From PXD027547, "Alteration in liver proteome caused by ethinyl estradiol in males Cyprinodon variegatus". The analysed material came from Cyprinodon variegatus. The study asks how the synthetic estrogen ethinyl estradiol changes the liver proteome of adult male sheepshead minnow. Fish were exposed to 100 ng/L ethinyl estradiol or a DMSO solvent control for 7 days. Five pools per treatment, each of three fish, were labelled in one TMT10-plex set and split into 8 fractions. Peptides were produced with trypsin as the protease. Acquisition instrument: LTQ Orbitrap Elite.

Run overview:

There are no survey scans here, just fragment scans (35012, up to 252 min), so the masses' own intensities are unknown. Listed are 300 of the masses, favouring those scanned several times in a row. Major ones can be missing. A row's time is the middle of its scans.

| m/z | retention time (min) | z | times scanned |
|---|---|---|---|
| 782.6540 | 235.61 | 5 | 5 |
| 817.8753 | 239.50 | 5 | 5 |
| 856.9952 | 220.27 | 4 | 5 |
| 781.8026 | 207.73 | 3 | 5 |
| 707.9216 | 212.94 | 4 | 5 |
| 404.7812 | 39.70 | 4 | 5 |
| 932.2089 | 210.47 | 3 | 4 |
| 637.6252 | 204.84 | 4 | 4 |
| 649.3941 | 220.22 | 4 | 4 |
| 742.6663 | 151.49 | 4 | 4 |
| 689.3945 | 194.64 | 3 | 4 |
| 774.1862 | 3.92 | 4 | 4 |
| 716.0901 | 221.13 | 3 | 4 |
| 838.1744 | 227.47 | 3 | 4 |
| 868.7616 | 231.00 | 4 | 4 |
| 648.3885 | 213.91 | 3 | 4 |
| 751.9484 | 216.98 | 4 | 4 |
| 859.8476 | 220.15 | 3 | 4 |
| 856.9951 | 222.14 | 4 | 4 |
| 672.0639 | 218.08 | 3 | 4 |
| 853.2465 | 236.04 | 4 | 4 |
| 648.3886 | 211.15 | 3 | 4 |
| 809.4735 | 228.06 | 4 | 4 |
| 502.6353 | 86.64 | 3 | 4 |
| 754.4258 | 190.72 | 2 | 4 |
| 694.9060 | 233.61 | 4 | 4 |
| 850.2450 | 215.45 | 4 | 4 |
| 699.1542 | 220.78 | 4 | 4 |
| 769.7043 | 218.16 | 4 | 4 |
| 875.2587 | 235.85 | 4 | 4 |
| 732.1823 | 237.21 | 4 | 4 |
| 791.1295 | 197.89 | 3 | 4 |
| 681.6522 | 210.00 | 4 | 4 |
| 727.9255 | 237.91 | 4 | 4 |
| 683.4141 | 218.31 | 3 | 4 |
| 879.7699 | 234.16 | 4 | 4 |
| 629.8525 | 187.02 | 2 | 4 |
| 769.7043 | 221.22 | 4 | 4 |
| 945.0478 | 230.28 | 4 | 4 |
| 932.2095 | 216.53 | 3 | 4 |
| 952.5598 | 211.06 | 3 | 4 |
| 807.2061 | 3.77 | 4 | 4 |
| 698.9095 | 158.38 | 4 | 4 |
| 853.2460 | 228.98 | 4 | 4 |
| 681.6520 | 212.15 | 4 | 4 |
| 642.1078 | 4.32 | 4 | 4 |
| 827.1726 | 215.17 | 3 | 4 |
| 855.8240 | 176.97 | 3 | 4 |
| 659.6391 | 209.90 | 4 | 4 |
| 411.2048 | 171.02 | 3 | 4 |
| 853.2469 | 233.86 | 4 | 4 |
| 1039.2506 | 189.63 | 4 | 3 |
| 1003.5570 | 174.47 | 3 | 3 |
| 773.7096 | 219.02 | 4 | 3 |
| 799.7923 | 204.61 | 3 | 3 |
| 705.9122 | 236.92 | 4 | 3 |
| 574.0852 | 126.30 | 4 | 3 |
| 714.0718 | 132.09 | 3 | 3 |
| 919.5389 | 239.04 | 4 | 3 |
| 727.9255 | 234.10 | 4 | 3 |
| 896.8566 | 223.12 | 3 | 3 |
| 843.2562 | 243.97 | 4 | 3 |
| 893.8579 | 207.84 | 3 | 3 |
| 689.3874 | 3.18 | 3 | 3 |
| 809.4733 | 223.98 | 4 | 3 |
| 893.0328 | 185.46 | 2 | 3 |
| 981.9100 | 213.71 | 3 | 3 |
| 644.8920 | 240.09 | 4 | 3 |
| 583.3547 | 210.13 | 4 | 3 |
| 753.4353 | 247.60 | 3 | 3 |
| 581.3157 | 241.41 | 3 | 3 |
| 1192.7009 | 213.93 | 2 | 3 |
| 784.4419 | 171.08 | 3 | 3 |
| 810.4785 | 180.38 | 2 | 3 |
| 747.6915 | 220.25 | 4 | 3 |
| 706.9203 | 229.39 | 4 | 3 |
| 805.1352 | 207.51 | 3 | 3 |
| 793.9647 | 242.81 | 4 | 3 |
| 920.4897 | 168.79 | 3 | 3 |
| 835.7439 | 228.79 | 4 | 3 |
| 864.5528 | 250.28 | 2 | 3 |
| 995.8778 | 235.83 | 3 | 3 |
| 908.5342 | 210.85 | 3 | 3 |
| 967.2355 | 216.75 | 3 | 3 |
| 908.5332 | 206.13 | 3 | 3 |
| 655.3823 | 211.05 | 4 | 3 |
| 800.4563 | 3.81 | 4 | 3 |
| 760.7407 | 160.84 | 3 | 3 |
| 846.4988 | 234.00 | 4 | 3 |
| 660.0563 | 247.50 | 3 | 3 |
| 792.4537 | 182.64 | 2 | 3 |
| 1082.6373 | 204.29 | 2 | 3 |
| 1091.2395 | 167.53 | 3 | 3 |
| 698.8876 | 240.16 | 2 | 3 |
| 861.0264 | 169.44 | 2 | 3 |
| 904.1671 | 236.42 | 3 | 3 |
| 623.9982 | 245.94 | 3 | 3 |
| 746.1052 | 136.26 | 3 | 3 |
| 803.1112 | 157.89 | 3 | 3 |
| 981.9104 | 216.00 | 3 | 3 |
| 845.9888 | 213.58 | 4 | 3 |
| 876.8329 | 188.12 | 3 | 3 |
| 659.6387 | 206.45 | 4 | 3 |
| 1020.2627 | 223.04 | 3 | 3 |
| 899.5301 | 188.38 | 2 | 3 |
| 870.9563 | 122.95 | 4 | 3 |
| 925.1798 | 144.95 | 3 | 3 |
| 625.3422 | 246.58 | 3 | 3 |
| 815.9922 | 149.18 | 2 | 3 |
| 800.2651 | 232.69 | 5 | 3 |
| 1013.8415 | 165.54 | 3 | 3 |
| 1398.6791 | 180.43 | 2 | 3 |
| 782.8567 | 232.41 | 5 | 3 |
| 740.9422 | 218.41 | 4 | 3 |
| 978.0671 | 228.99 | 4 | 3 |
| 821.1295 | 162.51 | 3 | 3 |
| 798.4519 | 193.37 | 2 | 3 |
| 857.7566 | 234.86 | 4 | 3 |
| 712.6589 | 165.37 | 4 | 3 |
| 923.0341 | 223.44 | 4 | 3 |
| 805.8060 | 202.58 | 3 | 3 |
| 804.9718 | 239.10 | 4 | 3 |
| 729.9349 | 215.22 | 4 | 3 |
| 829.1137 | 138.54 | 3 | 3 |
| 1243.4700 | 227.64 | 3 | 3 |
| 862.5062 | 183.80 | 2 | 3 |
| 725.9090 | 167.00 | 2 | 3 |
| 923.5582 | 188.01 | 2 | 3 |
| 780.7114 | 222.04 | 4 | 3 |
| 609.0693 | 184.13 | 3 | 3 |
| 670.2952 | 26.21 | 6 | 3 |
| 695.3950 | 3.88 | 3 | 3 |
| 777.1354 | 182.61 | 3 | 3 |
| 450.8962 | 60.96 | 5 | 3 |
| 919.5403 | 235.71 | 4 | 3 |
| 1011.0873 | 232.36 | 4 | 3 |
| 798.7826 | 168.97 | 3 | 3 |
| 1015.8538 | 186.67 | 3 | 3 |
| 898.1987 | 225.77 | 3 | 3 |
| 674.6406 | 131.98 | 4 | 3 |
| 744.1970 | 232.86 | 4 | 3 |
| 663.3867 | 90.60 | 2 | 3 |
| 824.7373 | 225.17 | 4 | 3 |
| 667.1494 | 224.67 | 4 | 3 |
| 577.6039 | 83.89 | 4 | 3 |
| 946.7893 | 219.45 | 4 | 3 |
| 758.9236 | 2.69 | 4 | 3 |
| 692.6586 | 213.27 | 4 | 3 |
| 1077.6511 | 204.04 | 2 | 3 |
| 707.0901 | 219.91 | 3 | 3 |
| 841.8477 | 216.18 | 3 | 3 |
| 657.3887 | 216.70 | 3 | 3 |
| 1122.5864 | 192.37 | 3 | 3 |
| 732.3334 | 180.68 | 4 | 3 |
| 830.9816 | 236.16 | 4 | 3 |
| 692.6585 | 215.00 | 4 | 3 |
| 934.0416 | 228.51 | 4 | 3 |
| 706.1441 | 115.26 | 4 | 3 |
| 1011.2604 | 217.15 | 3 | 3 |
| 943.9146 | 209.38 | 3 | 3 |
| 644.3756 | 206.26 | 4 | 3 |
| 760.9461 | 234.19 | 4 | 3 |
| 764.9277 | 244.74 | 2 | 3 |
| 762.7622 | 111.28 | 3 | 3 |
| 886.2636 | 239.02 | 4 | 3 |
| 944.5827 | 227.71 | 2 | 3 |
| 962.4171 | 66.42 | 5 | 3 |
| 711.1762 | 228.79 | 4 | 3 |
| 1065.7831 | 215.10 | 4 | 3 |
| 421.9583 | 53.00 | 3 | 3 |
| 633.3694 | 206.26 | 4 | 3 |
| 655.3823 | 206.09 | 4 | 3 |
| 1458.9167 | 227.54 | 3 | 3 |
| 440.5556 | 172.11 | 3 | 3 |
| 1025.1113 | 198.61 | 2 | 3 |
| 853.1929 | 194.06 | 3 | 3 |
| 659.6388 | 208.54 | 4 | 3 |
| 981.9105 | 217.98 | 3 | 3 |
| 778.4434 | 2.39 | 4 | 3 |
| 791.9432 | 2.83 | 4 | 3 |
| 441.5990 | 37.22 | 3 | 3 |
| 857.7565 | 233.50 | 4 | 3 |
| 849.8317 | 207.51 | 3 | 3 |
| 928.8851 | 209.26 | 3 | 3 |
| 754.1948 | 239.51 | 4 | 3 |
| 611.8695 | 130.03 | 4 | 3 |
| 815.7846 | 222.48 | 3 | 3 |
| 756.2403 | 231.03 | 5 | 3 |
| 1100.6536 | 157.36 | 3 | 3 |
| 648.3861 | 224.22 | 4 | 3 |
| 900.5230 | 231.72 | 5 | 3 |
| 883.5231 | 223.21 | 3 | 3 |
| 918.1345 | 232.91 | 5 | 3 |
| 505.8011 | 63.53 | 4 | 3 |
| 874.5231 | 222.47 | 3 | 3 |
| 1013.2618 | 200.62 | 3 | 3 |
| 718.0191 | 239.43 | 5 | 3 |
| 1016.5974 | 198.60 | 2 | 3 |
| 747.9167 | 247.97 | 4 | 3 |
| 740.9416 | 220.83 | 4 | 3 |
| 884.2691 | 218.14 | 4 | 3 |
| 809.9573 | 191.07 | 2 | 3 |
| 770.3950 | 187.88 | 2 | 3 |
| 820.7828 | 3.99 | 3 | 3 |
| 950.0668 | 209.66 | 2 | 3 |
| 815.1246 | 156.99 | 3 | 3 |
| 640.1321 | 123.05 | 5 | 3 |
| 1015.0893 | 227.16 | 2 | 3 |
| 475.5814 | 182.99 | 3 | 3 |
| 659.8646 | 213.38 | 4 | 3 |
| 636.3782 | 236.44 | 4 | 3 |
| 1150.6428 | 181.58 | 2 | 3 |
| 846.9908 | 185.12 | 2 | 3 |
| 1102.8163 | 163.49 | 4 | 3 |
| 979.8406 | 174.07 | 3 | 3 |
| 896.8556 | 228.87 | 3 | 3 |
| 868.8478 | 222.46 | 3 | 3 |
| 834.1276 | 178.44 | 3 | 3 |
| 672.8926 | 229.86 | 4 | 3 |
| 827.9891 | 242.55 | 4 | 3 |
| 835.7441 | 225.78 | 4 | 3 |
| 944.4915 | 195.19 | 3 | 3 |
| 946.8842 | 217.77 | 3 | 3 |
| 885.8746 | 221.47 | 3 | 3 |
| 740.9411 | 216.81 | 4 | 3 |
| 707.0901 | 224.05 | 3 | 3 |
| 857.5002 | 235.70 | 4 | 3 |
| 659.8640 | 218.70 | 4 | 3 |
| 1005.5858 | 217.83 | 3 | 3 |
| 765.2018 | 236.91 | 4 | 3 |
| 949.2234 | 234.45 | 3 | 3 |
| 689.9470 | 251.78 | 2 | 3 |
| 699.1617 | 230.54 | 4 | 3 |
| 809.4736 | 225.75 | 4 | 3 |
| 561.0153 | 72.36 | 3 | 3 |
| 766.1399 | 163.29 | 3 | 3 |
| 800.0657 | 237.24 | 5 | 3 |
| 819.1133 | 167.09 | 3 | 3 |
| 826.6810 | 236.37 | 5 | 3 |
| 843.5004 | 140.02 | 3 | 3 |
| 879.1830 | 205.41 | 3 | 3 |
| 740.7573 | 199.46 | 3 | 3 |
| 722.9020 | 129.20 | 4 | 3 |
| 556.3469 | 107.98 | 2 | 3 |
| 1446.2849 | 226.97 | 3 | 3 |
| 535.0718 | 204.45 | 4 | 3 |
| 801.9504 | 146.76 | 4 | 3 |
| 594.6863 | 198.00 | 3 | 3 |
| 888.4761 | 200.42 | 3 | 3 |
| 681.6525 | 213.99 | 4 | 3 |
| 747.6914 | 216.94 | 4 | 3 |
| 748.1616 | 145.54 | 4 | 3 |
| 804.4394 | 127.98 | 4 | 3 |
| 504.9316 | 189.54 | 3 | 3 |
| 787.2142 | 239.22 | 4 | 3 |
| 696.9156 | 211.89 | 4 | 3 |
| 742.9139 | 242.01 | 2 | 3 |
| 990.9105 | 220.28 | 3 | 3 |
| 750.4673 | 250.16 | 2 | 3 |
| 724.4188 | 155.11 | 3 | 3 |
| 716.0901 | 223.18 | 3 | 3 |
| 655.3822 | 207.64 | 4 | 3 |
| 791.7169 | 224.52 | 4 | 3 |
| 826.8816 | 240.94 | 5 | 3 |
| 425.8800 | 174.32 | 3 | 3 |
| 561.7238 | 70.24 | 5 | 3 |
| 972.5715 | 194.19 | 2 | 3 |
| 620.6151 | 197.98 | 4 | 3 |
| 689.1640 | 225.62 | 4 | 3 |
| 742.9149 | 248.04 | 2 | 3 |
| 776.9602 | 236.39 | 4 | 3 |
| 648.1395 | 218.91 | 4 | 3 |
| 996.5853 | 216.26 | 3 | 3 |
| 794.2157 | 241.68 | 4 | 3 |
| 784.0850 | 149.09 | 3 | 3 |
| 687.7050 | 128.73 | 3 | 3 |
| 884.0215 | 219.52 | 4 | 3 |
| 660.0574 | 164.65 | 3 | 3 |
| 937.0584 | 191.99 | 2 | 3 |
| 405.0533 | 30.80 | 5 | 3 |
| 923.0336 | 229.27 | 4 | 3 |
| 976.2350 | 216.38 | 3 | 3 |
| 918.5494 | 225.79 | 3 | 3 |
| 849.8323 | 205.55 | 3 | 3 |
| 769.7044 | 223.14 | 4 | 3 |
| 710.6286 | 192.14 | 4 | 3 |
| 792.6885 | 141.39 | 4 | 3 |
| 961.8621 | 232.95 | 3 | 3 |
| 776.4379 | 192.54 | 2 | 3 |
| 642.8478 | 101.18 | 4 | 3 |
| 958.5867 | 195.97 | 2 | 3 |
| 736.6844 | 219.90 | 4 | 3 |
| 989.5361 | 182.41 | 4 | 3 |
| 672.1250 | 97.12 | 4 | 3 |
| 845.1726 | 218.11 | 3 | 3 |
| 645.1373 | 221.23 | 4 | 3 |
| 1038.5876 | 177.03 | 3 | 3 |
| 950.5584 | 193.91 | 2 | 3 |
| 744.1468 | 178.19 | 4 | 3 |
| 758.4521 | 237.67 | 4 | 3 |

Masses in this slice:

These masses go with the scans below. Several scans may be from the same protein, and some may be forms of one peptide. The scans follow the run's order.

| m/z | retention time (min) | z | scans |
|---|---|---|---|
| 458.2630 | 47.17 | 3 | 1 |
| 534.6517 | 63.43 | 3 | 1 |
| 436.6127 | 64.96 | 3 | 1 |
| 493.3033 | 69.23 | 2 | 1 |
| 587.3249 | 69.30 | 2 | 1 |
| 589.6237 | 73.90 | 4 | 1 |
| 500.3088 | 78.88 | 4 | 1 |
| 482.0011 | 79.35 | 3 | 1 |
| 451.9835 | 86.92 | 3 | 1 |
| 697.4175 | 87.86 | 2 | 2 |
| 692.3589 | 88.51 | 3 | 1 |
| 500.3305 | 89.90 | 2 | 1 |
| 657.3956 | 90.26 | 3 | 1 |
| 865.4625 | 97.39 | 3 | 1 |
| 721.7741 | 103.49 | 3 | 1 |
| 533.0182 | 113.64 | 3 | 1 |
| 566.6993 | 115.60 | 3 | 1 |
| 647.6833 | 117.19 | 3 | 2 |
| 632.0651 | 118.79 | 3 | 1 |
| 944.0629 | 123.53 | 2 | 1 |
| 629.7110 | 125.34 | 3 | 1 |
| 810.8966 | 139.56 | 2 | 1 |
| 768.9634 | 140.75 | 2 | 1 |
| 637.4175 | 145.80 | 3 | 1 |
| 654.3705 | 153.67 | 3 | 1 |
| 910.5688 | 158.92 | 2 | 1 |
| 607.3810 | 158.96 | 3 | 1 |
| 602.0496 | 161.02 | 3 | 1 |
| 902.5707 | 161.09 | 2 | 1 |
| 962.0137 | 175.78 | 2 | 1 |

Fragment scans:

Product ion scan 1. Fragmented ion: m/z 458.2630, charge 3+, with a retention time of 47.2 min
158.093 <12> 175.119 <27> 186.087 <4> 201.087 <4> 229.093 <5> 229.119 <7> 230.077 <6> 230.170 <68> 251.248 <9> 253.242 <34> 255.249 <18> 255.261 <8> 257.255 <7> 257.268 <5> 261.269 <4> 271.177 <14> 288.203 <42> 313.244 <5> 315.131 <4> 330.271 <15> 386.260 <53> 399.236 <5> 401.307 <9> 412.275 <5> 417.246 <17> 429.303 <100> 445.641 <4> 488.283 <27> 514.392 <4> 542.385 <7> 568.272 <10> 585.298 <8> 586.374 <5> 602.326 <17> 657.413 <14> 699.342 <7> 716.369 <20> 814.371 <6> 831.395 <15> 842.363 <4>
Peak labels:
175.119: y1
288.203: y2
417.246: y3
488.283: y4
602.326: y5
716.369: y6
831.395: y7
429.303: b2
542.385: b3
657.413: b4
158.093: y1-NH3
271.177: y2-NH3
399.236: y3-H2O
585.298: y5-NH3
699.342: y6-NH3
814.371: y7-NH3
412.275: b2-NH3
401.307: a2
514.392: a3
186.087: int NA
201.087: int AE
229.093: int NN
229.119: int LD
230.077: int DN
315.131: int NAE
586.374: int K[TMT6plex]LD
230.170: whole tag
Peptide call: AK[TMT6plex]LDNNAELR
Confidence in the match: firm, 99%

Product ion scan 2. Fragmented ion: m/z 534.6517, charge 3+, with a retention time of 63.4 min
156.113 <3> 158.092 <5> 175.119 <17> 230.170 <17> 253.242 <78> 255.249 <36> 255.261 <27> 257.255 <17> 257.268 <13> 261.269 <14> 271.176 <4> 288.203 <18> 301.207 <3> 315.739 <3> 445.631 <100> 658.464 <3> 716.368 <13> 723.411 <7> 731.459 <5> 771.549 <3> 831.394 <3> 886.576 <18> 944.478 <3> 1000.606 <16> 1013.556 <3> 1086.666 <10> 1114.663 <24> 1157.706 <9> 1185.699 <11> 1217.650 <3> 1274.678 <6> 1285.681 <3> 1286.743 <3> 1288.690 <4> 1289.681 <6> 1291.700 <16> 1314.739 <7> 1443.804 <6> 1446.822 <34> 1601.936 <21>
Relative to scan 1, this peptide measures about 229.17 Da heavier. Shared peaks include that scan's y1, y2, y6 and y7. Shifted by that mass: that scan's b2 to 658.464, b3 to 771.549, b4 to 886.576.
Peak labels:
175.119: y1
288.203: y2
716.368: y6
831.394: y7
944.478: y8
301.207: b1
658.464: b2
771.549: b3
886.576: b4
1114.663: b6
1185.699: b7
1314.739: b8
158.092: y1-NH3
271.176: y2-NH3
1086.666: a6
1157.706: a7
1286.743: a8
1601.936: prec
230.170: whole tag
Peptide call: [TMT6plex]-AK[TMT6plex]LDNNAELR
Confidence in the match: firm, 99%

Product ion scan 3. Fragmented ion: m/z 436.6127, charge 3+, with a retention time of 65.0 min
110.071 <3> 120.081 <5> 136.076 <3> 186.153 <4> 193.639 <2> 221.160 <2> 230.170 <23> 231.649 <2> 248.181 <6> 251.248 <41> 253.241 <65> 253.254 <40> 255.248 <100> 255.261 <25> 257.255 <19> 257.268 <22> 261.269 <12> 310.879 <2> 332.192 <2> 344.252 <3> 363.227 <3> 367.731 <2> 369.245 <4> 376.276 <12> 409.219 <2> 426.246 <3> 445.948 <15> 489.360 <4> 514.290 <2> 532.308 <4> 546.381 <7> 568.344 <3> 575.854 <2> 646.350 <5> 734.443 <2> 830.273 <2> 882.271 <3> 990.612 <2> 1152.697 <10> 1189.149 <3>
Peak labels:
376.276: y1
489.360: y2
546.381: y3
193.639: b1²⁺
332.192: b3²⁺
532.308: b2-NH3
646.350: b3-NH3
136.076: immonium Y
230.170: whole tag
Peptide call: [TMT6plex]-RYNVGIK[TMT6plex]
Confidence in the match: good, 90%

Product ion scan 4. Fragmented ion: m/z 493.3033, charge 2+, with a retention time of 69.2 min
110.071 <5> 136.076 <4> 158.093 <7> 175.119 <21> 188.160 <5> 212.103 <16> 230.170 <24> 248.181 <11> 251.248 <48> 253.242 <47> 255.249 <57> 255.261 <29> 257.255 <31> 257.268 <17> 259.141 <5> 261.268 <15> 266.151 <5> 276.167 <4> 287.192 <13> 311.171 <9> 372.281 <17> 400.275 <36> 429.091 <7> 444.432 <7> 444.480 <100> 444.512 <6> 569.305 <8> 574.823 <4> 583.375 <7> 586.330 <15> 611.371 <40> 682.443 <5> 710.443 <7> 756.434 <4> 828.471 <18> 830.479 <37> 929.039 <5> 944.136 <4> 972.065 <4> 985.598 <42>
Peak labels:
175.119: y1
276.167: y2
586.330: y5
287.192: b1
400.275: b2
611.371: b4
710.443: b5
158.093: y1-NH3
259.141: y2-NH3
569.305: y5-NH3
372.281: a2
583.375: a4
682.443: a5
985.598: prec
311.171: int PNV
230.170: whole tag
Peptide call: [TMT6plex]-GLPNVTR
Confidence in the match: firm, 98%

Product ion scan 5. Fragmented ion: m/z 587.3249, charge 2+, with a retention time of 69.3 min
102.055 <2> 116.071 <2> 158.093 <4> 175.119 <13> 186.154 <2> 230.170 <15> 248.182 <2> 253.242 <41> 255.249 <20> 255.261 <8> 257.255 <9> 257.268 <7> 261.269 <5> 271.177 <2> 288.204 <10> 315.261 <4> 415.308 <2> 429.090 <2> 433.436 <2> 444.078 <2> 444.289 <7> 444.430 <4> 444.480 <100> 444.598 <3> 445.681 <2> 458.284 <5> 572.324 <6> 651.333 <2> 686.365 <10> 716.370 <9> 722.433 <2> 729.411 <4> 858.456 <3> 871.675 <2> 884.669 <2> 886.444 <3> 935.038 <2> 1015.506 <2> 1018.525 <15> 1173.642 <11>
Against scan 1, this peptide measures about 199.13 Da lighter. Shared peaks include scan 1's y1, y2 and y6. Shifted by that mass: scan 1's b4 to 458.284 (b2 here).
Peak labels:
175.119: y1
288.204: y2
716.370: y6
458.284: b2
572.324: b3
686.365: b4
886.444: b6
158.093: y1-NH3
271.177: y2-NH3
315.261: a1
858.456: a6
1173.642: prec
102.055: immonium E
230.170: whole tag
Peptide call: [TMT6plex]-LDNNAELR
Confidence in the match: firm, 99%

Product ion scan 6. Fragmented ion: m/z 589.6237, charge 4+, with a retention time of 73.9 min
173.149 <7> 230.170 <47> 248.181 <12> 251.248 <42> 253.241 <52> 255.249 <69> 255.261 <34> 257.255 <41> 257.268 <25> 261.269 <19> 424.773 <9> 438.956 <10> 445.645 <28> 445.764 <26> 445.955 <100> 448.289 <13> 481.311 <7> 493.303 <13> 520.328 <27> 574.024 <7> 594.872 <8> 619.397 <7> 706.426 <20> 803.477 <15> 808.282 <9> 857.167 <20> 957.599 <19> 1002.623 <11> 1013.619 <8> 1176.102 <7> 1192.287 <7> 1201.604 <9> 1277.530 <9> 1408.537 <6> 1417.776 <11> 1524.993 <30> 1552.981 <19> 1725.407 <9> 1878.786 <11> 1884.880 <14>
Peak labels:
520.328: y3
619.397: y4
706.426: y5
803.477: y6
1013.619: y8
424.773: b3²⁺
493.303: b4²⁺
448.289: b5³⁺
1552.981: b7
1524.993: a7
230.170: whole tag
Peptide call: [TMT6plex]-K[TMT6plex]FNHK[TMT6plex]PLPSVGSK[TMT6plex]
Confidence in the match: firm, 99%

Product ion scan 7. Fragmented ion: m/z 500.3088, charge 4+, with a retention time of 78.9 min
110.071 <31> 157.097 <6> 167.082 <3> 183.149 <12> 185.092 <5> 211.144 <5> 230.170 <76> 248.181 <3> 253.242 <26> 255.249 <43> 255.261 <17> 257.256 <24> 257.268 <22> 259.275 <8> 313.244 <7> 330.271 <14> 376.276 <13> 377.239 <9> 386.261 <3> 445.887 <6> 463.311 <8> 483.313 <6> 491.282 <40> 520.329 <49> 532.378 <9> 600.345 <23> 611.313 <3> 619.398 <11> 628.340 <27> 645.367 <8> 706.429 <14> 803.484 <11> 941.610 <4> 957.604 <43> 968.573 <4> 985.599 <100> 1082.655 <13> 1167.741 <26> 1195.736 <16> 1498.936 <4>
Relative to scan 6, this peptide measures about 357.26 Da lighter. The peaks in common include that scan's y3, y4, y5 and y6. Moved by the same mass: that scan's b7 to 1195.736 (b6 here).
Peak labels:
376.276: y1
463.311: y2
520.329: y3
619.398: y4
706.429: y5
803.484: y6
377.239: b1
491.282: b2
628.340: b3
985.599: b4
1082.655: b5
1195.736: b6
611.313: b3-NH3
968.573: b4-NH3
600.345: a3
957.604: a4
1167.741: a6
157.097: int VG
167.082: int PS-H2O
183.149: int PL-CO
185.092: int PS
211.144: int PL
110.071: immonium H
230.170: whole tag
Peptide call: [TMT6plex]-FNHK[TMT6plex]PLPSVGSK[TMT6plex]
Confidence in the match: firm, 99%

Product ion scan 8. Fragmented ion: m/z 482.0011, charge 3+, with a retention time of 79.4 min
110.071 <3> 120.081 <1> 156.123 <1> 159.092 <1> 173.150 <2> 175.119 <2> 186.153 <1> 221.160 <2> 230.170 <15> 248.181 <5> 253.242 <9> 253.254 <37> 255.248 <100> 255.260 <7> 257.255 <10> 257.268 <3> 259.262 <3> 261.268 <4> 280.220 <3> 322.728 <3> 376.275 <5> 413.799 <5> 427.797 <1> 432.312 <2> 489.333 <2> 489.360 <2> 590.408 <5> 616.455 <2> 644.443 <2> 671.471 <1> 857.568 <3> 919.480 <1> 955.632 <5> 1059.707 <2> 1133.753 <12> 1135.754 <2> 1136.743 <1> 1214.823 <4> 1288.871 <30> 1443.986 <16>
Peak labels:
376.275: y1
489.360: y2
857.568: y6
644.443: b2
322.728: b2²⁺
955.632: b5
616.455: a2
1443.986: prec
230.170: whole tag
Peptide call: [TMT6plex]-K[TMT6plex]GLTPIK[TMT6plex]
Confidence in the match: speculative, 15%
Alternative assignments: [TMT6plex]-K[TMT6plex]GLTPLK[TMT6plex] (speculative, 15%); [TMT6plex]-K[TMT6plex]GLPTIK[TMT6plex] (speculative, 10%); something unlisted (tentative, 60%)

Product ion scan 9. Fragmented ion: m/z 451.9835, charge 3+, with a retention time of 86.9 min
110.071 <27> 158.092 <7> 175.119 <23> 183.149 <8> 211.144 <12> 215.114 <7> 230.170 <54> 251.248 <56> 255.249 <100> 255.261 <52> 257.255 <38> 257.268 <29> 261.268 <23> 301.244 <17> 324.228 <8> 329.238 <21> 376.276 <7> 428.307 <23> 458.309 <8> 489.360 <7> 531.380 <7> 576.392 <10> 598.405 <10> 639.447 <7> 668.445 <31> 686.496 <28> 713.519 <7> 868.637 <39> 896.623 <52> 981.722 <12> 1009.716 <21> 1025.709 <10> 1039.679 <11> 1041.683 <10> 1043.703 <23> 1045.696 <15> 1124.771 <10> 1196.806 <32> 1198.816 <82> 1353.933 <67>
Peak labels:
175.119: y1
458.309: y4
668.445: y6
1025.709: y7
329.238: b1
686.496: b2
1009.716: b5
158.092: y1-NH3
215.114: y2-NH3
301.244: a1
981.722: a5
1353.933: prec
324.228: int PII
230.170: whole tag
Peptide call: [TMT6plex]-VK[TMT6plex]PIIIGR
Confidence in the match: firm, 99%

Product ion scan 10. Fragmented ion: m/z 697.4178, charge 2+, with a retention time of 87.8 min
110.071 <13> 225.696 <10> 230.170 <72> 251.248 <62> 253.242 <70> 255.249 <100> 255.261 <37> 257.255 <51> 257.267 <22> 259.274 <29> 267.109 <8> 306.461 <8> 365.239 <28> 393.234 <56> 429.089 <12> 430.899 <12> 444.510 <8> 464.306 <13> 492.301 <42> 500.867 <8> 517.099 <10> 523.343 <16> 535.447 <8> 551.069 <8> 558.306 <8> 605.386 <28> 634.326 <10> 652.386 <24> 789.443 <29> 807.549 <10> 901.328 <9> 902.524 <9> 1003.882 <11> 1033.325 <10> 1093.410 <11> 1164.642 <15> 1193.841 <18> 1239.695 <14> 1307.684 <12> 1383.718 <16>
Peak labels:
523.343: y2
652.386: y3
789.443: y4
902.524: y5
393.234: b1
492.301: b2
605.386: b3
365.239: a1
464.306: a2
110.071: immonium H
230.170: whole tag
Peptide call: [TMT6plex]-YVIHEFK[TMT6plex]
Confidence in the match: firm, 99%

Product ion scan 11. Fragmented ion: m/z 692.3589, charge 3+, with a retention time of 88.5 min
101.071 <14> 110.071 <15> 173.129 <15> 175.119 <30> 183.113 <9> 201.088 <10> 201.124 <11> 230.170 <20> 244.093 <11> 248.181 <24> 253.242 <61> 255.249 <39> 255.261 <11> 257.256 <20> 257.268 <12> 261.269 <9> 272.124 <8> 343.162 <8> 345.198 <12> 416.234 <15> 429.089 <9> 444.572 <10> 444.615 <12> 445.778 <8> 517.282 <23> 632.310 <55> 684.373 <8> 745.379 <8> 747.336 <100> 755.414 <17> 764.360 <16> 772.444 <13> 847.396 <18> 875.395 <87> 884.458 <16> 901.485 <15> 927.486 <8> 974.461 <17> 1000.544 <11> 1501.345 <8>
Peak labels:
175.119: y1
772.444: y7
901.485: y8
1000.544: y9
345.198: b1
416.234: b2
517.282: b3
632.310: b4
747.336: b5
875.395: b6
974.461: b7
684.373: y6-NH3
755.414: y7-NH3
884.458: y8-NH3
847.396: a6
173.129: int VT-CO
183.113: int VT-H2O
201.088: int EA
201.124: int VT
244.093: int DQ
272.124: int EAA
343.162: int DQV
101.071: immonium Q
230.170: whole tag
Peptide call: [TMT6plex]-DATDDQVTVEAAEAVRR
Confidence in the match: firm, 99%

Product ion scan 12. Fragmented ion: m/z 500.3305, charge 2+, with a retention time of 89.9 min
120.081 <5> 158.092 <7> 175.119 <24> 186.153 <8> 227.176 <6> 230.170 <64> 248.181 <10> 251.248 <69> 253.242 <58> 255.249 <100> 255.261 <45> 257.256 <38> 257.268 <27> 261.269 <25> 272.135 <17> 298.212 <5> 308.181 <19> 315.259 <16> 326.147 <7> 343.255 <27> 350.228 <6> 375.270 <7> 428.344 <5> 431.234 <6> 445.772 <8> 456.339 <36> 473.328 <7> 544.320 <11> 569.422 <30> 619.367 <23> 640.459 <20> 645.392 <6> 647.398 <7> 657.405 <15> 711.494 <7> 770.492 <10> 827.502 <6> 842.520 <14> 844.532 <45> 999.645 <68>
Peak labels:
175.119: y1
431.234: y4
544.320: y5
657.405: y6
343.255: b1
456.339: b2
569.422: b3
640.459: b4
711.494: b5
158.092: y1-NH3
272.135: y2-NH3
315.259: a1
428.344: a2
999.645: prec
298.212: int ILA
230.170: whole tag
Peptide call: [TMT6plex]-LILAANR
Confidence in the match: firm, 99%

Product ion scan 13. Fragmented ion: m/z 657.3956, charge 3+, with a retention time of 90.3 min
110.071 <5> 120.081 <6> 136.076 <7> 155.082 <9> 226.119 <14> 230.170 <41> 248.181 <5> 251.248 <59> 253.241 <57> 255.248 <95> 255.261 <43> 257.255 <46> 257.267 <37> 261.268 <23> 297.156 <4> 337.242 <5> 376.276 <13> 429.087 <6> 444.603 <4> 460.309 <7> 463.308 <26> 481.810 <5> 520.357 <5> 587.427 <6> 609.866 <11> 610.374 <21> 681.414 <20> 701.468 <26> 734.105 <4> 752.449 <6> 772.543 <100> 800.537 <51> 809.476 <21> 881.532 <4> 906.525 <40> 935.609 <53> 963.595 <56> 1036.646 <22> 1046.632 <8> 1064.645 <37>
Peak labels:
376.276: y1
463.308: y2
610.374: y3
681.414: y4
752.449: y5
809.476: y6
906.525: y7
587.427: b1
701.468: b3
800.537: b4
963.595: b5
1064.645: b6
609.866: b8²⁺
1046.632: b6-H2O
772.543: a4
935.609: a5
226.119: int PGA
297.156: int PGAA
120.081: immonium F
136.076: immonium Y
230.170: whole tag
Peptide call: [TMT6plex]-K[TMT6plex]GGVYTPGAAFSK[TMT6plex]
Confidence in the match: firm, 99%

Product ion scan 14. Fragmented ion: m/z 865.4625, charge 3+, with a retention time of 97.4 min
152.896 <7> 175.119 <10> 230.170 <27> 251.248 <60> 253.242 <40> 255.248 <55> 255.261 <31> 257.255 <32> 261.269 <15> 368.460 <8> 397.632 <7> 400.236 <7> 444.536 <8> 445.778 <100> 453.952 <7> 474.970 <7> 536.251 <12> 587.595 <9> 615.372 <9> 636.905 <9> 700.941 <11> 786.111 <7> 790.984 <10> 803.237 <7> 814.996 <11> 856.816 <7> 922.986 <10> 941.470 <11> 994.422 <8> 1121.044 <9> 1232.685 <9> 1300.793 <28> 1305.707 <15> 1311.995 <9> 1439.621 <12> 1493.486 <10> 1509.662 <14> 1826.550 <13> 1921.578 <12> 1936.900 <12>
Peak labels:
175.119: y1
536.251: y4
1509.662: y14
615.372: b3
1300.793: b8
230.170: whole tag
Peptide call: [Acetyl]-SQK[TMT6plex]IK[TMT6plex]AGSVVEMQGDEMTR
Confidence in the match: good, 90%

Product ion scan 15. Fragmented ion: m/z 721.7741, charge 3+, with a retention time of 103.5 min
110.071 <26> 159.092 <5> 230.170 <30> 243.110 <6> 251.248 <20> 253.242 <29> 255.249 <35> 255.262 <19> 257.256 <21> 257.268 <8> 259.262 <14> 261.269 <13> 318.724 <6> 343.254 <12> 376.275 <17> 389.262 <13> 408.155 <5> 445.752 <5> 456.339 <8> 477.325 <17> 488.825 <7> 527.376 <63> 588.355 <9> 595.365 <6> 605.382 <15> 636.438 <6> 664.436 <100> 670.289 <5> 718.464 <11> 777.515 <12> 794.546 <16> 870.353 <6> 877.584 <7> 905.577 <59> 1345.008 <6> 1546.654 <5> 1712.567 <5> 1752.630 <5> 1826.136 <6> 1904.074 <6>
Peak labels:
376.275: y1
477.325: y2
605.382: y3
718.464: y4
343.254: b1
456.339: b2
527.376: b3
664.436: b4
777.515: b5
389.262: b5²⁺
905.577: b6
595.365: b9²⁺
588.355: y3-NH3
636.438: a4
877.584: a6
243.110: int NQ
110.071: immonium H
230.170: whole tag
Peptide call: [TMT6plex]-LIAHLQVANQQIQTK[TMT6plex]
Confidence in the match: firm, 99%

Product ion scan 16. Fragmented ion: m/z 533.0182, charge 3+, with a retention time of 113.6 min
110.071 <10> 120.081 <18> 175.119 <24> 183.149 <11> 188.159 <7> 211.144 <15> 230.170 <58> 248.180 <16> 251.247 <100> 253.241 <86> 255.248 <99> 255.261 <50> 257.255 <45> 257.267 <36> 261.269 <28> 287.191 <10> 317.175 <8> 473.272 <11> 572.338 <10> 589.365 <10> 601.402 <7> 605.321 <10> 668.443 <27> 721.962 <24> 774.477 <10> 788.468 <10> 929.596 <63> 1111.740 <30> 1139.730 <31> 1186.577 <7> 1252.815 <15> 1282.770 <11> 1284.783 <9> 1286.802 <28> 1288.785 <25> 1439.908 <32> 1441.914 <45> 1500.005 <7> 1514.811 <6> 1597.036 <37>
Relative to scan 9, this peptide measures about 243.10 Da heavier. Shared peaks include scan 9's y1 and y6. Moved by the same mass: scan 9's b1 to 572.338 (b3 here), b2 to 929.596 (b4 here), b5 to 1252.815 (b7 here).
Peak labels:
175.119: y1
668.443: y6
287.191: b1
473.272: b2
572.338: b3
929.596: b4
1139.730: b6
1252.815: b7
1111.740: a6
1597.036: prec
230.170: whole tag
Peptide call: [TMT6plex]-GWVK[TMT6plex]PIIIGR
Confidence in the match: firm, 99%

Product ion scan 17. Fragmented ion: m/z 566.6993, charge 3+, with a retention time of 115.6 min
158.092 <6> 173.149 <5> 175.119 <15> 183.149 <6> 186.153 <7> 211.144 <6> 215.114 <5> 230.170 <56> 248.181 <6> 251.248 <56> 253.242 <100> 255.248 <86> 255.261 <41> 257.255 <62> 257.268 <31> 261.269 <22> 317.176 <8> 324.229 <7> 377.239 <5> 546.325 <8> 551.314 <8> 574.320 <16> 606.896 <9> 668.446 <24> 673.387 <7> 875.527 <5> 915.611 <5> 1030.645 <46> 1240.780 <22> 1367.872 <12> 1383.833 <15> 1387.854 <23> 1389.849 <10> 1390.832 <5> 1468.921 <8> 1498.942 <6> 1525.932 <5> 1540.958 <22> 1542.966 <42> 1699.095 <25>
Relative to scan 16, the neutral mass is about 101.04 Da heavier. Recurring here: scan 16's y1 and y6. Moved by the same mass: that scan's b2 to 574.320 (b3 here), b3 to 673.387 (b4 here), b4 to 1030.645 (b5 here), b6 to 1240.780 (b7 here).
Peak labels:
175.119: y1
668.446: y6
1367.872: y10
574.320: b3
673.387: b4
1030.645: b5
1240.780: b7
158.092: y1-NH3
215.114: y2-NH3
546.325: a3
230.170: whole tag
Peptide call: [TMT6plex]-TGWVK[TMT6plex]PIIIGR
Confidence in the match: firm, 99%

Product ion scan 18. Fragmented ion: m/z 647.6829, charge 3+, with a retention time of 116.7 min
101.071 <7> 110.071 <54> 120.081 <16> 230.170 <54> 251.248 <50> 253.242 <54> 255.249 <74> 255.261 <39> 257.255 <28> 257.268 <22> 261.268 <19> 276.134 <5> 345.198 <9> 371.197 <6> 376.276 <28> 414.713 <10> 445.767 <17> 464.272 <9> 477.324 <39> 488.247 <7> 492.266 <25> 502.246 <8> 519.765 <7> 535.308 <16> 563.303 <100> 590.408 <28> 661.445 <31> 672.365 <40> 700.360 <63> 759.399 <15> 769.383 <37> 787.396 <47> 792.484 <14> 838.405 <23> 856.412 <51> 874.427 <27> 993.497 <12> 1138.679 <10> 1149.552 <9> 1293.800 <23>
Peak labels:
376.276: y1
477.324: y2
590.408: y3
661.445: y4
792.484: y5
345.198: b1
492.266: b2
563.303: b3
700.360: b4
787.396: b5
874.427: b6
1149.552: b8
769.383: b5-H2O
856.412: b6-H2O
502.246: b7-H2O²⁺
464.272: a2
535.308: a3
672.365: a4
759.399: a5
276.134: int FQ
101.071: immonium Q
110.071: immonium H
120.081: immonium F
230.170: whole tag
Peptide call: [TMT6plex]-DFAHSSFQMALTK[TMT6plex]
Confidence in the match: firm, 99%

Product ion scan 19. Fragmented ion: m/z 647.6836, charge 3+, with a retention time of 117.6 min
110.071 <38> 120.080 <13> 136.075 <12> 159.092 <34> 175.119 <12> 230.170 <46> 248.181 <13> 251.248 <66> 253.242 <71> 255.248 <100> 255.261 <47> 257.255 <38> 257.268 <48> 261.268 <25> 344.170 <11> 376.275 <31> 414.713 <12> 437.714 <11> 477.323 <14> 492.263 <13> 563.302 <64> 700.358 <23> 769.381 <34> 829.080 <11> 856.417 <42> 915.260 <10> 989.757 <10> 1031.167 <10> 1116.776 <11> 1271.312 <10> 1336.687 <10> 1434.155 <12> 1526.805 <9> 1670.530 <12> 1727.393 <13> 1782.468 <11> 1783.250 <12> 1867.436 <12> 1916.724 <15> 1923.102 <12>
The same precursor as scan 18. The peaks in common include scan 18's b2, b3, b4, y1 and y2.
Peak labels:
376.275: y1
477.323: y2
492.263: b2
563.302: b3
700.358: b4
437.714: b6²⁺
769.381: b5-H2O
856.417: b6-H2O
110.071: immonium H
120.080: immonium F
230.170: whole tag
Peptide call: [TMT6plex]-DFAHSSFQMALTK[TMT6plex]
Confidence in the match: firm, 99%

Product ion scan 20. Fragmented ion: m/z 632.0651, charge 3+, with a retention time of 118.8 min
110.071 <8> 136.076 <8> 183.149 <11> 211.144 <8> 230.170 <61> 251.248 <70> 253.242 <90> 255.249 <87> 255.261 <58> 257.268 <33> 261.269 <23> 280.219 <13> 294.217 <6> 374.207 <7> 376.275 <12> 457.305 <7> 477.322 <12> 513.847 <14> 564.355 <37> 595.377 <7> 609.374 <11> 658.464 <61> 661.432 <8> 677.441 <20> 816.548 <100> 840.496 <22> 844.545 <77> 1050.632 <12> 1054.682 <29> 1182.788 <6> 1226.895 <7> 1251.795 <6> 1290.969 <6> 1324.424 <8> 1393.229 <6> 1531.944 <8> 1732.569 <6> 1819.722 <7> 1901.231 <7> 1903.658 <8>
Peak labels:
376.275: y1
477.322: y2
564.355: y3
677.441: y4
840.496: y5
1050.632: y7
294.217: b1²⁺
658.464: b2
844.545: b3
1054.682: b5
609.374: b6²⁺
816.548: a3
183.149: int PL-CO
211.144: int PL
374.207: int PLY
136.076: immonium Y
230.170: whole tag
Peptide call: [TMT6plex]-K[TMT6plex]AWPLYLSTK[TMT6plex]
Confidence in the match: firm, 99%

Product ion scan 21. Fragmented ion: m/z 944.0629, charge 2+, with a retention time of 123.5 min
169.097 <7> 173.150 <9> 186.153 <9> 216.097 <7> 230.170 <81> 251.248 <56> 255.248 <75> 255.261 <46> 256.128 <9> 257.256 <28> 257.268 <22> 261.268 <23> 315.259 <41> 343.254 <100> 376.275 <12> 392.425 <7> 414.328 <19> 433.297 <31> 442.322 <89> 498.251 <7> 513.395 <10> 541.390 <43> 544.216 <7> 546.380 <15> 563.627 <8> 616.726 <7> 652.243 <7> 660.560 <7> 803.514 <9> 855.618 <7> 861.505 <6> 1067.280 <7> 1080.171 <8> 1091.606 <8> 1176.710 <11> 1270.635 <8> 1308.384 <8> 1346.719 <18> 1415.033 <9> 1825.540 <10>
Peak labels:
376.275: y1
433.297: y2
546.380: y3
803.514: y6
1091.606: y8
1346.719: y11
343.254: b1
442.322: b2
541.390: b3
315.259: a1
414.328: a2
513.395: a3
169.097: int PA
216.097: int SQ
256.128: int PAS
544.216: int PASQC[Carbamidomethyl]
230.170: whole tag
Peptide call: [TMT6plex]-IVVPASQC[Carbamidomethyl]GSLIGK[TMT6plex]
Confidence in the match: tentative, 50%
Alternative assignments: [TMT6plex]-LVVPASQC[Carbamidomethyl]GSLIGK[TMT6plex] (tentative, 50%)
Mass alone cannot separate the I and L versions.

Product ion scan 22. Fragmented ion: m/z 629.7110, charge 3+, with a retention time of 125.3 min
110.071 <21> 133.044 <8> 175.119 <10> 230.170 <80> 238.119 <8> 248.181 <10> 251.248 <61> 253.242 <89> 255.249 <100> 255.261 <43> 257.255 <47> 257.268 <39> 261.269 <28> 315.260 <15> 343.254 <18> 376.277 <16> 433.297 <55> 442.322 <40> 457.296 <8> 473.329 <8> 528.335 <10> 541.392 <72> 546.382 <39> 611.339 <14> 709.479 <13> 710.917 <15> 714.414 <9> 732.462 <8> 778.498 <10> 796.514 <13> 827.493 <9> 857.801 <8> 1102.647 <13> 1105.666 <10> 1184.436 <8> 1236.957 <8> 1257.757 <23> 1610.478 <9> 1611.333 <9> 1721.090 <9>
Peak labels:
376.277: y1
433.297: y2
546.382: y3
343.254: b1
442.322: b2
541.392: b3
709.479: b5
796.514: b6
778.498: b6-H2O
315.260: a1
133.044: immonium C(cam)
230.170: whole tag
Peptide call: [TMT6plex]-IVVPASQC[Carbamidomethyl]GSLIGK[TMT6plex]
Confidence in the match: tentative, 50%
Alternative assignments: [TMT6plex]-LVVPASQC[Carbamidomethyl]GSLIGK[TMT6plex] (tentative, 50%)
Mass alone cannot separate the I and L versions.

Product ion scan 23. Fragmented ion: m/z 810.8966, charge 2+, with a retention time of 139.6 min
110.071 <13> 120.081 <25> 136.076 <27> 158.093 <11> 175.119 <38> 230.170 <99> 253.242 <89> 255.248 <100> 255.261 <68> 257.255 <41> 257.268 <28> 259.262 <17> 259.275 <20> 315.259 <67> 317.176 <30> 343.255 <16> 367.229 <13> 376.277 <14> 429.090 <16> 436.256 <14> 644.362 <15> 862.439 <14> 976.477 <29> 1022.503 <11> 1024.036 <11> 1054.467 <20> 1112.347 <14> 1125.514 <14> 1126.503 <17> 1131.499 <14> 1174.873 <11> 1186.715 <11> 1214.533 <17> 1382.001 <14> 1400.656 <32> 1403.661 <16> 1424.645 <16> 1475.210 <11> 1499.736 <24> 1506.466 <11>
Peak labels: none made
Peptide call: unidentified

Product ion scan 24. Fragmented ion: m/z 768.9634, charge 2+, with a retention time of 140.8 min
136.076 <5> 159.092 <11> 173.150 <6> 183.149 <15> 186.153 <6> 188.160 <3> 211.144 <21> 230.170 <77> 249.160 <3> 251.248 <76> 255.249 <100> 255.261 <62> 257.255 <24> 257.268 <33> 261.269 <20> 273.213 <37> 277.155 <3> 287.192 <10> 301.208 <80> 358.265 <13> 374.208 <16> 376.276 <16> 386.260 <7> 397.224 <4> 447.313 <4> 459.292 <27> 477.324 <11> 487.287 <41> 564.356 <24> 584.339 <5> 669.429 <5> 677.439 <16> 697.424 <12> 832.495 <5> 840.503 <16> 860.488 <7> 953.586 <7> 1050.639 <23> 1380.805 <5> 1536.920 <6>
Relative to scan 20, the neutral mass is about 357.26 Da lighter. The peaks in common include that scan's y1, y2, y3, y4, y5 and y7. Moved by the same mass: scan 20's b2 to 301.208 (b1 here), b3 to 487.287 (b2 here), b5 to 697.424 (b4 here).
Peak labels:
376.276: y1
477.324: y2
564.356: y3
677.439: y4
840.503: y5
953.586: y6
1050.639: y7
301.208: b1
487.287: b2
584.339: b3
697.424: b4
860.488: b5
358.265: y1-H2O
273.213: a1
459.292: a2
669.429: a4
832.495: a5
1536.920: prec
374.208: int PLY
397.224: int WPL
136.076: immonium Y
159.092: immonium W
230.170: whole tag
Peptide call: [TMT6plex]-AWPLYLSTK[TMT6plex]
Confidence in the match: firm, 99%

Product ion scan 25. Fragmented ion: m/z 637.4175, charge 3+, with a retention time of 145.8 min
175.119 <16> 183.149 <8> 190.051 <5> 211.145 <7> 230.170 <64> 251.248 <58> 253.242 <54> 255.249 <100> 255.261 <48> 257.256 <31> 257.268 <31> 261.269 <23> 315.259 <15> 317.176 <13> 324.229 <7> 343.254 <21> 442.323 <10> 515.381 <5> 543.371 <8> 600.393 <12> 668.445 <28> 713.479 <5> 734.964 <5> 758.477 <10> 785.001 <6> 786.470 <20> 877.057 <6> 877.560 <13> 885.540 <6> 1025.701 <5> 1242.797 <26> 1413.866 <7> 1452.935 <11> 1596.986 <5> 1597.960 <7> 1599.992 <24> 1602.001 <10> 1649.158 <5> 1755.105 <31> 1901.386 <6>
Compared with scan 17, the neutral mass is about 212.15 Da heavier. Shared peaks include that scan's y1 and y6. Moved by the same mass: that scan's b3 to 786.470 (b5 here), b4 to 885.540 (b6 here), b5 to 1242.797 (b7 here), b7 to 1452.935 (b9 here).
Peak labels:
175.119: y1
668.445: y6
1025.701: y7
734.964: y11²⁺
343.254: b1
442.323: b2
543.371: b3
600.393: b4
786.470: b5
885.540: b6
1242.797: b7
1452.935: b9
315.259: a1
515.381: a3
758.477: a5
324.229: int PII
230.170: whole tag
Peptide call: [TMT6plex]-LVTGWVK[TMT6plex]PIIIGR
Confidence in the match: firm, 99%

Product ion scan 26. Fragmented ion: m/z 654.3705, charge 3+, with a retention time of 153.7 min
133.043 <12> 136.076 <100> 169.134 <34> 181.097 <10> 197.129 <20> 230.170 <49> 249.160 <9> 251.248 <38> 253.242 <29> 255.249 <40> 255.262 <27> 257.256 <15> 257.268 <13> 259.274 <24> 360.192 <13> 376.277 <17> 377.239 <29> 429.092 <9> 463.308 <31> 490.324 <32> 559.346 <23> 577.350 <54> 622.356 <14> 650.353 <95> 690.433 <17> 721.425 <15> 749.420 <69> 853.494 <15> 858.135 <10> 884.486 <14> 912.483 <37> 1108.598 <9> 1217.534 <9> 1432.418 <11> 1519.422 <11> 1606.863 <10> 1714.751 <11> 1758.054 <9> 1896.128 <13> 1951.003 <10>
Peak labels:
376.277: y1
463.308: y2
577.350: y3
690.433: y4
853.494: y5
377.239: b1
490.324: b2
650.353: b3
749.420: b4
912.483: b5
1108.598: b7
559.346: y3-H2O
622.356: a3
721.425: a4
884.486: a5
169.134: int PV-CO
197.129: int PV
360.192: int VYP
133.043: immonium C(cam)
136.076: immonium Y
230.170: whole tag
Peptide call: [TMT6plex]-FIC[Carbamidomethyl]VYPVYINSK[TMT6plex]
Confidence in the match: firm, 99%

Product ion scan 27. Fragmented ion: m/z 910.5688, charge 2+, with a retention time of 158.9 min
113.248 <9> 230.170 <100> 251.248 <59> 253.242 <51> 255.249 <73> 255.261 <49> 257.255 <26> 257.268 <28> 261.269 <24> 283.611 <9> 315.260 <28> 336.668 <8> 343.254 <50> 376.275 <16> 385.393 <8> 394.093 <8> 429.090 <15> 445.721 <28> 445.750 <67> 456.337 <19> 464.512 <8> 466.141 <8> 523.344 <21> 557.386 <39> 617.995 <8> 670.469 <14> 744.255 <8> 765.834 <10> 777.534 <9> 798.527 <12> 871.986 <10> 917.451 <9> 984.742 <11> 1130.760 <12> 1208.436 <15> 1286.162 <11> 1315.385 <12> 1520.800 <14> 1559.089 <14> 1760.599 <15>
Peak labels:
376.275: y1
523.344: y2
343.254: b1
456.337: b2
557.386: b3
670.469: b4
798.527: b6
315.260: a1
230.170: whole tag
Peptide call: [TMT6plex]-IITLAGPTTSIFK[TMT6plex]
Confidence in the match: firm, 99%

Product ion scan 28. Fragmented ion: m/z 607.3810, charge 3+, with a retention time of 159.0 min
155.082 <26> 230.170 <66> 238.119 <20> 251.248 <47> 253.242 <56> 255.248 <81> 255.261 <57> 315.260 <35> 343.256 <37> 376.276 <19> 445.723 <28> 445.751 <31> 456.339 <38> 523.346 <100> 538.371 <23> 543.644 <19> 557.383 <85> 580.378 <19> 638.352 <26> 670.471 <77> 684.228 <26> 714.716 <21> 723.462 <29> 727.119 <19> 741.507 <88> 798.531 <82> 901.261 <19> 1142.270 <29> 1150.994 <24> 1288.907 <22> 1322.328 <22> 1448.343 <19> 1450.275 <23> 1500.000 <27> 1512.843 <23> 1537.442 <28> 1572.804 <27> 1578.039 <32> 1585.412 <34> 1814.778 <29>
Same neutral mass as scan 27, at another charge and at about the same time. Recurring here: scan 27's b1, b2, b3, b4, b6, y1 and y2.
Peak labels:
376.276: y1
523.346: y2
723.462: y4
343.256: b1
456.339: b2
557.383: b3
670.471: b4
741.507: b5
798.531: b6
315.260: a1
230.170: whole tag
Peptide call: [TMT6plex]-IITLAGPTTSIFK[TMT6plex]
Confidence in the match: firm, 99%

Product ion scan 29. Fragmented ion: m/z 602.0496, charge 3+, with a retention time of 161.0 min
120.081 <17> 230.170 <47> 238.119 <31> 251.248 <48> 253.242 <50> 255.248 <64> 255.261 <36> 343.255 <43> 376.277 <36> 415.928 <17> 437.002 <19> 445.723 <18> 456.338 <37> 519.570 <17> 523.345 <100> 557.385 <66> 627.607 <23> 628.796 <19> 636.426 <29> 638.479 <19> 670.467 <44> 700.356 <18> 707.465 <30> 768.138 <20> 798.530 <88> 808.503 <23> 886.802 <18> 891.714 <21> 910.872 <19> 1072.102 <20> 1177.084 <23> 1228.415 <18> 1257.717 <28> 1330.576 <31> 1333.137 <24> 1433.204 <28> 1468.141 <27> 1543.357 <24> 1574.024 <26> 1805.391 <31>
Peak labels:
376.277: y1
523.345: y2
636.426: y3
707.465: y4
808.503: y5
343.255: b1
456.338: b2
557.385: b3
670.467: b4
798.530: b6
120.081: immonium F
230.170: whole tag
Peptide call: [TMT6plex]-IITLAGPTTAIFK[TMT6plex]
Confidence in the match: firm, 99%

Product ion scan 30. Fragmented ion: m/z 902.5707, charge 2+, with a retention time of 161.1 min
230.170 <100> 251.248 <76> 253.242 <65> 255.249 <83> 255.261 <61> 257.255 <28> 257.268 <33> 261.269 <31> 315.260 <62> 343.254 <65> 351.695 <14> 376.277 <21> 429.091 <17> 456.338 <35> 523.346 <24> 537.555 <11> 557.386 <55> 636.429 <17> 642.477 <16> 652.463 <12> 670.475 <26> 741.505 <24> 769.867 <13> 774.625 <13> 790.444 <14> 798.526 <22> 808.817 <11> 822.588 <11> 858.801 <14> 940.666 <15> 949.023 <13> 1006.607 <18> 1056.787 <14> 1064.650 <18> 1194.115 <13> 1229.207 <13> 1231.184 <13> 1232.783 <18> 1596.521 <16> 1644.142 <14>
The same neutral mass as scan 29, at another charge and at about the same time. Recurring here: that scan's b1, b2, b3, b4, b6, y1, y2 and y3.
Peak labels:
376.277: y1
523.346: y2
636.429: y3
1006.607: y7
343.254: b1
456.338: b2
557.386: b3
670.475: b4
741.505: b5
798.526: b6
652.463: b4-H2O
315.260: a1
642.477: a4
230.170: whole tag
Peptide call: [TMT6plex]-IITLAGPTTAIFK[TMT6plex]
Confidence in the match: firm, 99%

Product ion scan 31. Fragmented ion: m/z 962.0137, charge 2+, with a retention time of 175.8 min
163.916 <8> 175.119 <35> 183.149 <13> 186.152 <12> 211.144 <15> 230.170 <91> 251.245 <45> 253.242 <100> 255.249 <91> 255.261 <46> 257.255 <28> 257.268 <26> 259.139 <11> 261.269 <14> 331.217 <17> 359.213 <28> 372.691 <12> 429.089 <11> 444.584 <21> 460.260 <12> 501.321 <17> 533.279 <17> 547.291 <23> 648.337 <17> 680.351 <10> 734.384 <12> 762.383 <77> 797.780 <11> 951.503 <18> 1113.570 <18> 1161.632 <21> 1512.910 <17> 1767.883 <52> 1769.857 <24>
Peak labels:
175.119: y1
533.279: y4
680.351: y5
951.503: y8
1161.632: y10
359.213: b1
460.260: b2
547.291: b3
648.337: b4
762.383: b5
259.139: y2-NH3
1113.570: b9-NH3
331.217: a1
734.384: a5
230.170: whole tag
Peptide call: [TMT6plex]-ETSTNPIASIFAWTR
Confidence in the match: firm, 99%

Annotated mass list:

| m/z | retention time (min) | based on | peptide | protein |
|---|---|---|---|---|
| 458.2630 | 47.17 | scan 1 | AK[TMT6plex]LDNNAELR | Isocitrate dehydrogenase [NADP] (A0A3Q2C9H4) |
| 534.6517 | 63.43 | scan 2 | [TMT6plex]-AK[TMT6plex]LDNNAELR | Isocitrate dehydrogenase [NADP] (A0A3Q2C9H4) |
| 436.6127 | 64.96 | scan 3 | [TMT6plex]-RYNVGIK[TMT6plex] | Isocitrate dehydrogenase [NADP] (A0A3Q2C9H4) |
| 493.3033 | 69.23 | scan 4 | [TMT6plex]-GLPNVTR | Isocitrate dehydrogenase [NADP] (A0A3Q2C9H4) |
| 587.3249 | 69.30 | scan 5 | [TMT6plex]-LDNNAELR | Isocitrate dehydrogenase [NADP] (A0A3Q2C9H4) |
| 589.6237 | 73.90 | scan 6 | [TMT6plex]-K[TMT6plex]FNHK[TMT6plex]PLPSVGSK[TMT6plex] | Saccharopine dehydrogenase-like oxidoreductase (A0A3Q2GFU3) |
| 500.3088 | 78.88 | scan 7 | [TMT6plex]-FNHK[TMT6plex]PLPSVGSK[TMT6plex] | Saccharopine dehydrogenase-like oxidoreductase (A0A3Q2GFU3) |
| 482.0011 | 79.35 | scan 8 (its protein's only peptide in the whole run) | [TMT6plex]-K[TMT6plex]GLTPIK[TMT6plex] (only a guess) | Exosome complex component 10 (A0A3Q2FYZ5), if the peptide is right (rests on one peptide) |
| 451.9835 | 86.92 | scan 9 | [TMT6plex]-VK[TMT6plex]PIIIGR | Isocitrate dehydrogenase [NADP] (A0A3Q2C9H4) |
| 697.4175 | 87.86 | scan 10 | [TMT6plex]-YVIHEFK[TMT6plex] | Isocitrate dehydrogenase [NADP] (A0A3Q2C9H4) |
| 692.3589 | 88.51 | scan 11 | [TMT6plex]-DATDDQVTVEAAEAVRR | Isocitrate dehydrogenase [NADP] (A0A3Q2C9H4) |
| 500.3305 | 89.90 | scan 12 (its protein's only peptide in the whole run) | [TMT6plex]-LILAANR | Transport and golgi organization 2 homolog (Drosophila) (A0A3Q2CNM8) (rests on one peptide) |
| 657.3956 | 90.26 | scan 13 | [TMT6plex]-K[TMT6plex]GGVYTPGAAFSK[TMT6plex] | Saccharopine dehydrogenase-like oxidoreductase (A0A3Q2GFU3) |
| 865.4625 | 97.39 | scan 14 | [Acetyl]-SQK[TMT6plex]IK[TMT6plex]AGSVVEMQGDEMTR | Isocitrate dehydrogenase [NADP] (A0A3Q2C9H4) |
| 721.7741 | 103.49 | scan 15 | [TMT6plex]-LIAHLQVANQQIQTK[TMT6plex] | Engulfment and cell motility 3 (A0A3Q2E2X0) |
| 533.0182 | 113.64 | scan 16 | [TMT6plex]-GWVK[TMT6plex]PIIIGR | Isocitrate dehydrogenase [NADP] (A0A3Q2C9H4) |
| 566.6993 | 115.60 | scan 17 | [TMT6plex]-TGWVK[TMT6plex]PIIIGR | Isocitrate dehydrogenase [NADP] (A0A3Q2C9H4) |
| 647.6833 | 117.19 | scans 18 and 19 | [TMT6plex]-DFAHSSFQMALTK[TMT6plex] | Isocitrate dehydrogenase [NADP] (A0A3Q2C9H4) |
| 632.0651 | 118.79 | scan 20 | [TMT6plex]-K[TMT6plex]AWPLYLSTK[TMT6plex] | Isocitrate dehydrogenase [NADP] (A0A3Q2C9H4) |
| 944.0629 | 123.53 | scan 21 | [TMT6plex]-IVVPASQC[Carbamidomethyl]GSLIGK[TMT6plex] (I or L uncertain) | Poly(rC) binding protein 2 (A0A3Q2CRI1) |
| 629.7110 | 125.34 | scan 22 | [TMT6plex]-IVVPASQC[Carbamidomethyl]GSLIGK[TMT6plex] (I or L uncertain) | Poly(rC) binding protein 2 (A0A3Q2CRI1) |
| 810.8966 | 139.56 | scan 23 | unknown | - |
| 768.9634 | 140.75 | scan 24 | [TMT6plex]-AWPLYLSTK[TMT6plex] | Isocitrate dehydrogenase [NADP] (A0A3Q2C9H4) |
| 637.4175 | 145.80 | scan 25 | [TMT6plex]-LVTGWVK[TMT6plex]PIIIGR | Isocitrate dehydrogenase [NADP] (A0A3Q2C9H4) |
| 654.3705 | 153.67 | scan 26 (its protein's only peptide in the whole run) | [TMT6plex]-FIC[Carbamidomethyl]VYPVYINSK[TMT6plex] | Signal recognition particle 19 kDa protein (A0A3Q2EBI7) (rests on one peptide) |
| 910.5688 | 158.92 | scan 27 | [TMT6plex]-IITLAGPTTSIFK[TMT6plex] | a variant or close relative of Poly(rC) binding protein 2 (A0A3Q2CRI1) |
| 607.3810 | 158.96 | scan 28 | [TMT6plex]-IITLAGPTTSIFK[TMT6plex] | a variant or close relative of Poly(rC) binding protein 2 (A0A3Q2CRI1) |
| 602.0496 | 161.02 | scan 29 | [TMT6plex]-IITLAGPTTAIFK[TMT6plex] | Poly(rC) binding protein 2 (A0A3Q2CRI1) |
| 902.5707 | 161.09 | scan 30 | [TMT6plex]-IITLAGPTTAIFK[TMT6plex] | Poly(rC) binding protein 2 (A0A3Q2CRI1) |
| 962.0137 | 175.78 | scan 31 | [TMT6plex]-ETSTNPIASIFAWTR | Isocitrate dehydrogenase [NADP] (A0A3Q2C9H4) |

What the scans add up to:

- Scans 1, 2, 3, 4, 5, 9, 10, 11, 14, 16, 17, 18, 19, 20, 24, 25 and 31: 15 peptides of Isocitrate dehydrogenase [NADP] (A0A3Q2C9H4). These scans cover residues 2-20, 50-72, 120-132, 166-172, 190-211, 323-337, 343-352 and 381-387 of its 414 residues.
- Scans 6, 7 and 13: 3 peptides of Saccharopine dehydrogenase-like oxidoreductase (A0A3Q2GFU3). These scans cover residues 219-231 and 395-407 of its 424 residues.
- Scans 21, 22, 27, 28, 29 and 30: 3 peptides of Poly(rC) binding protein 2 (A0A3Q2CRI1) or of its close relatives.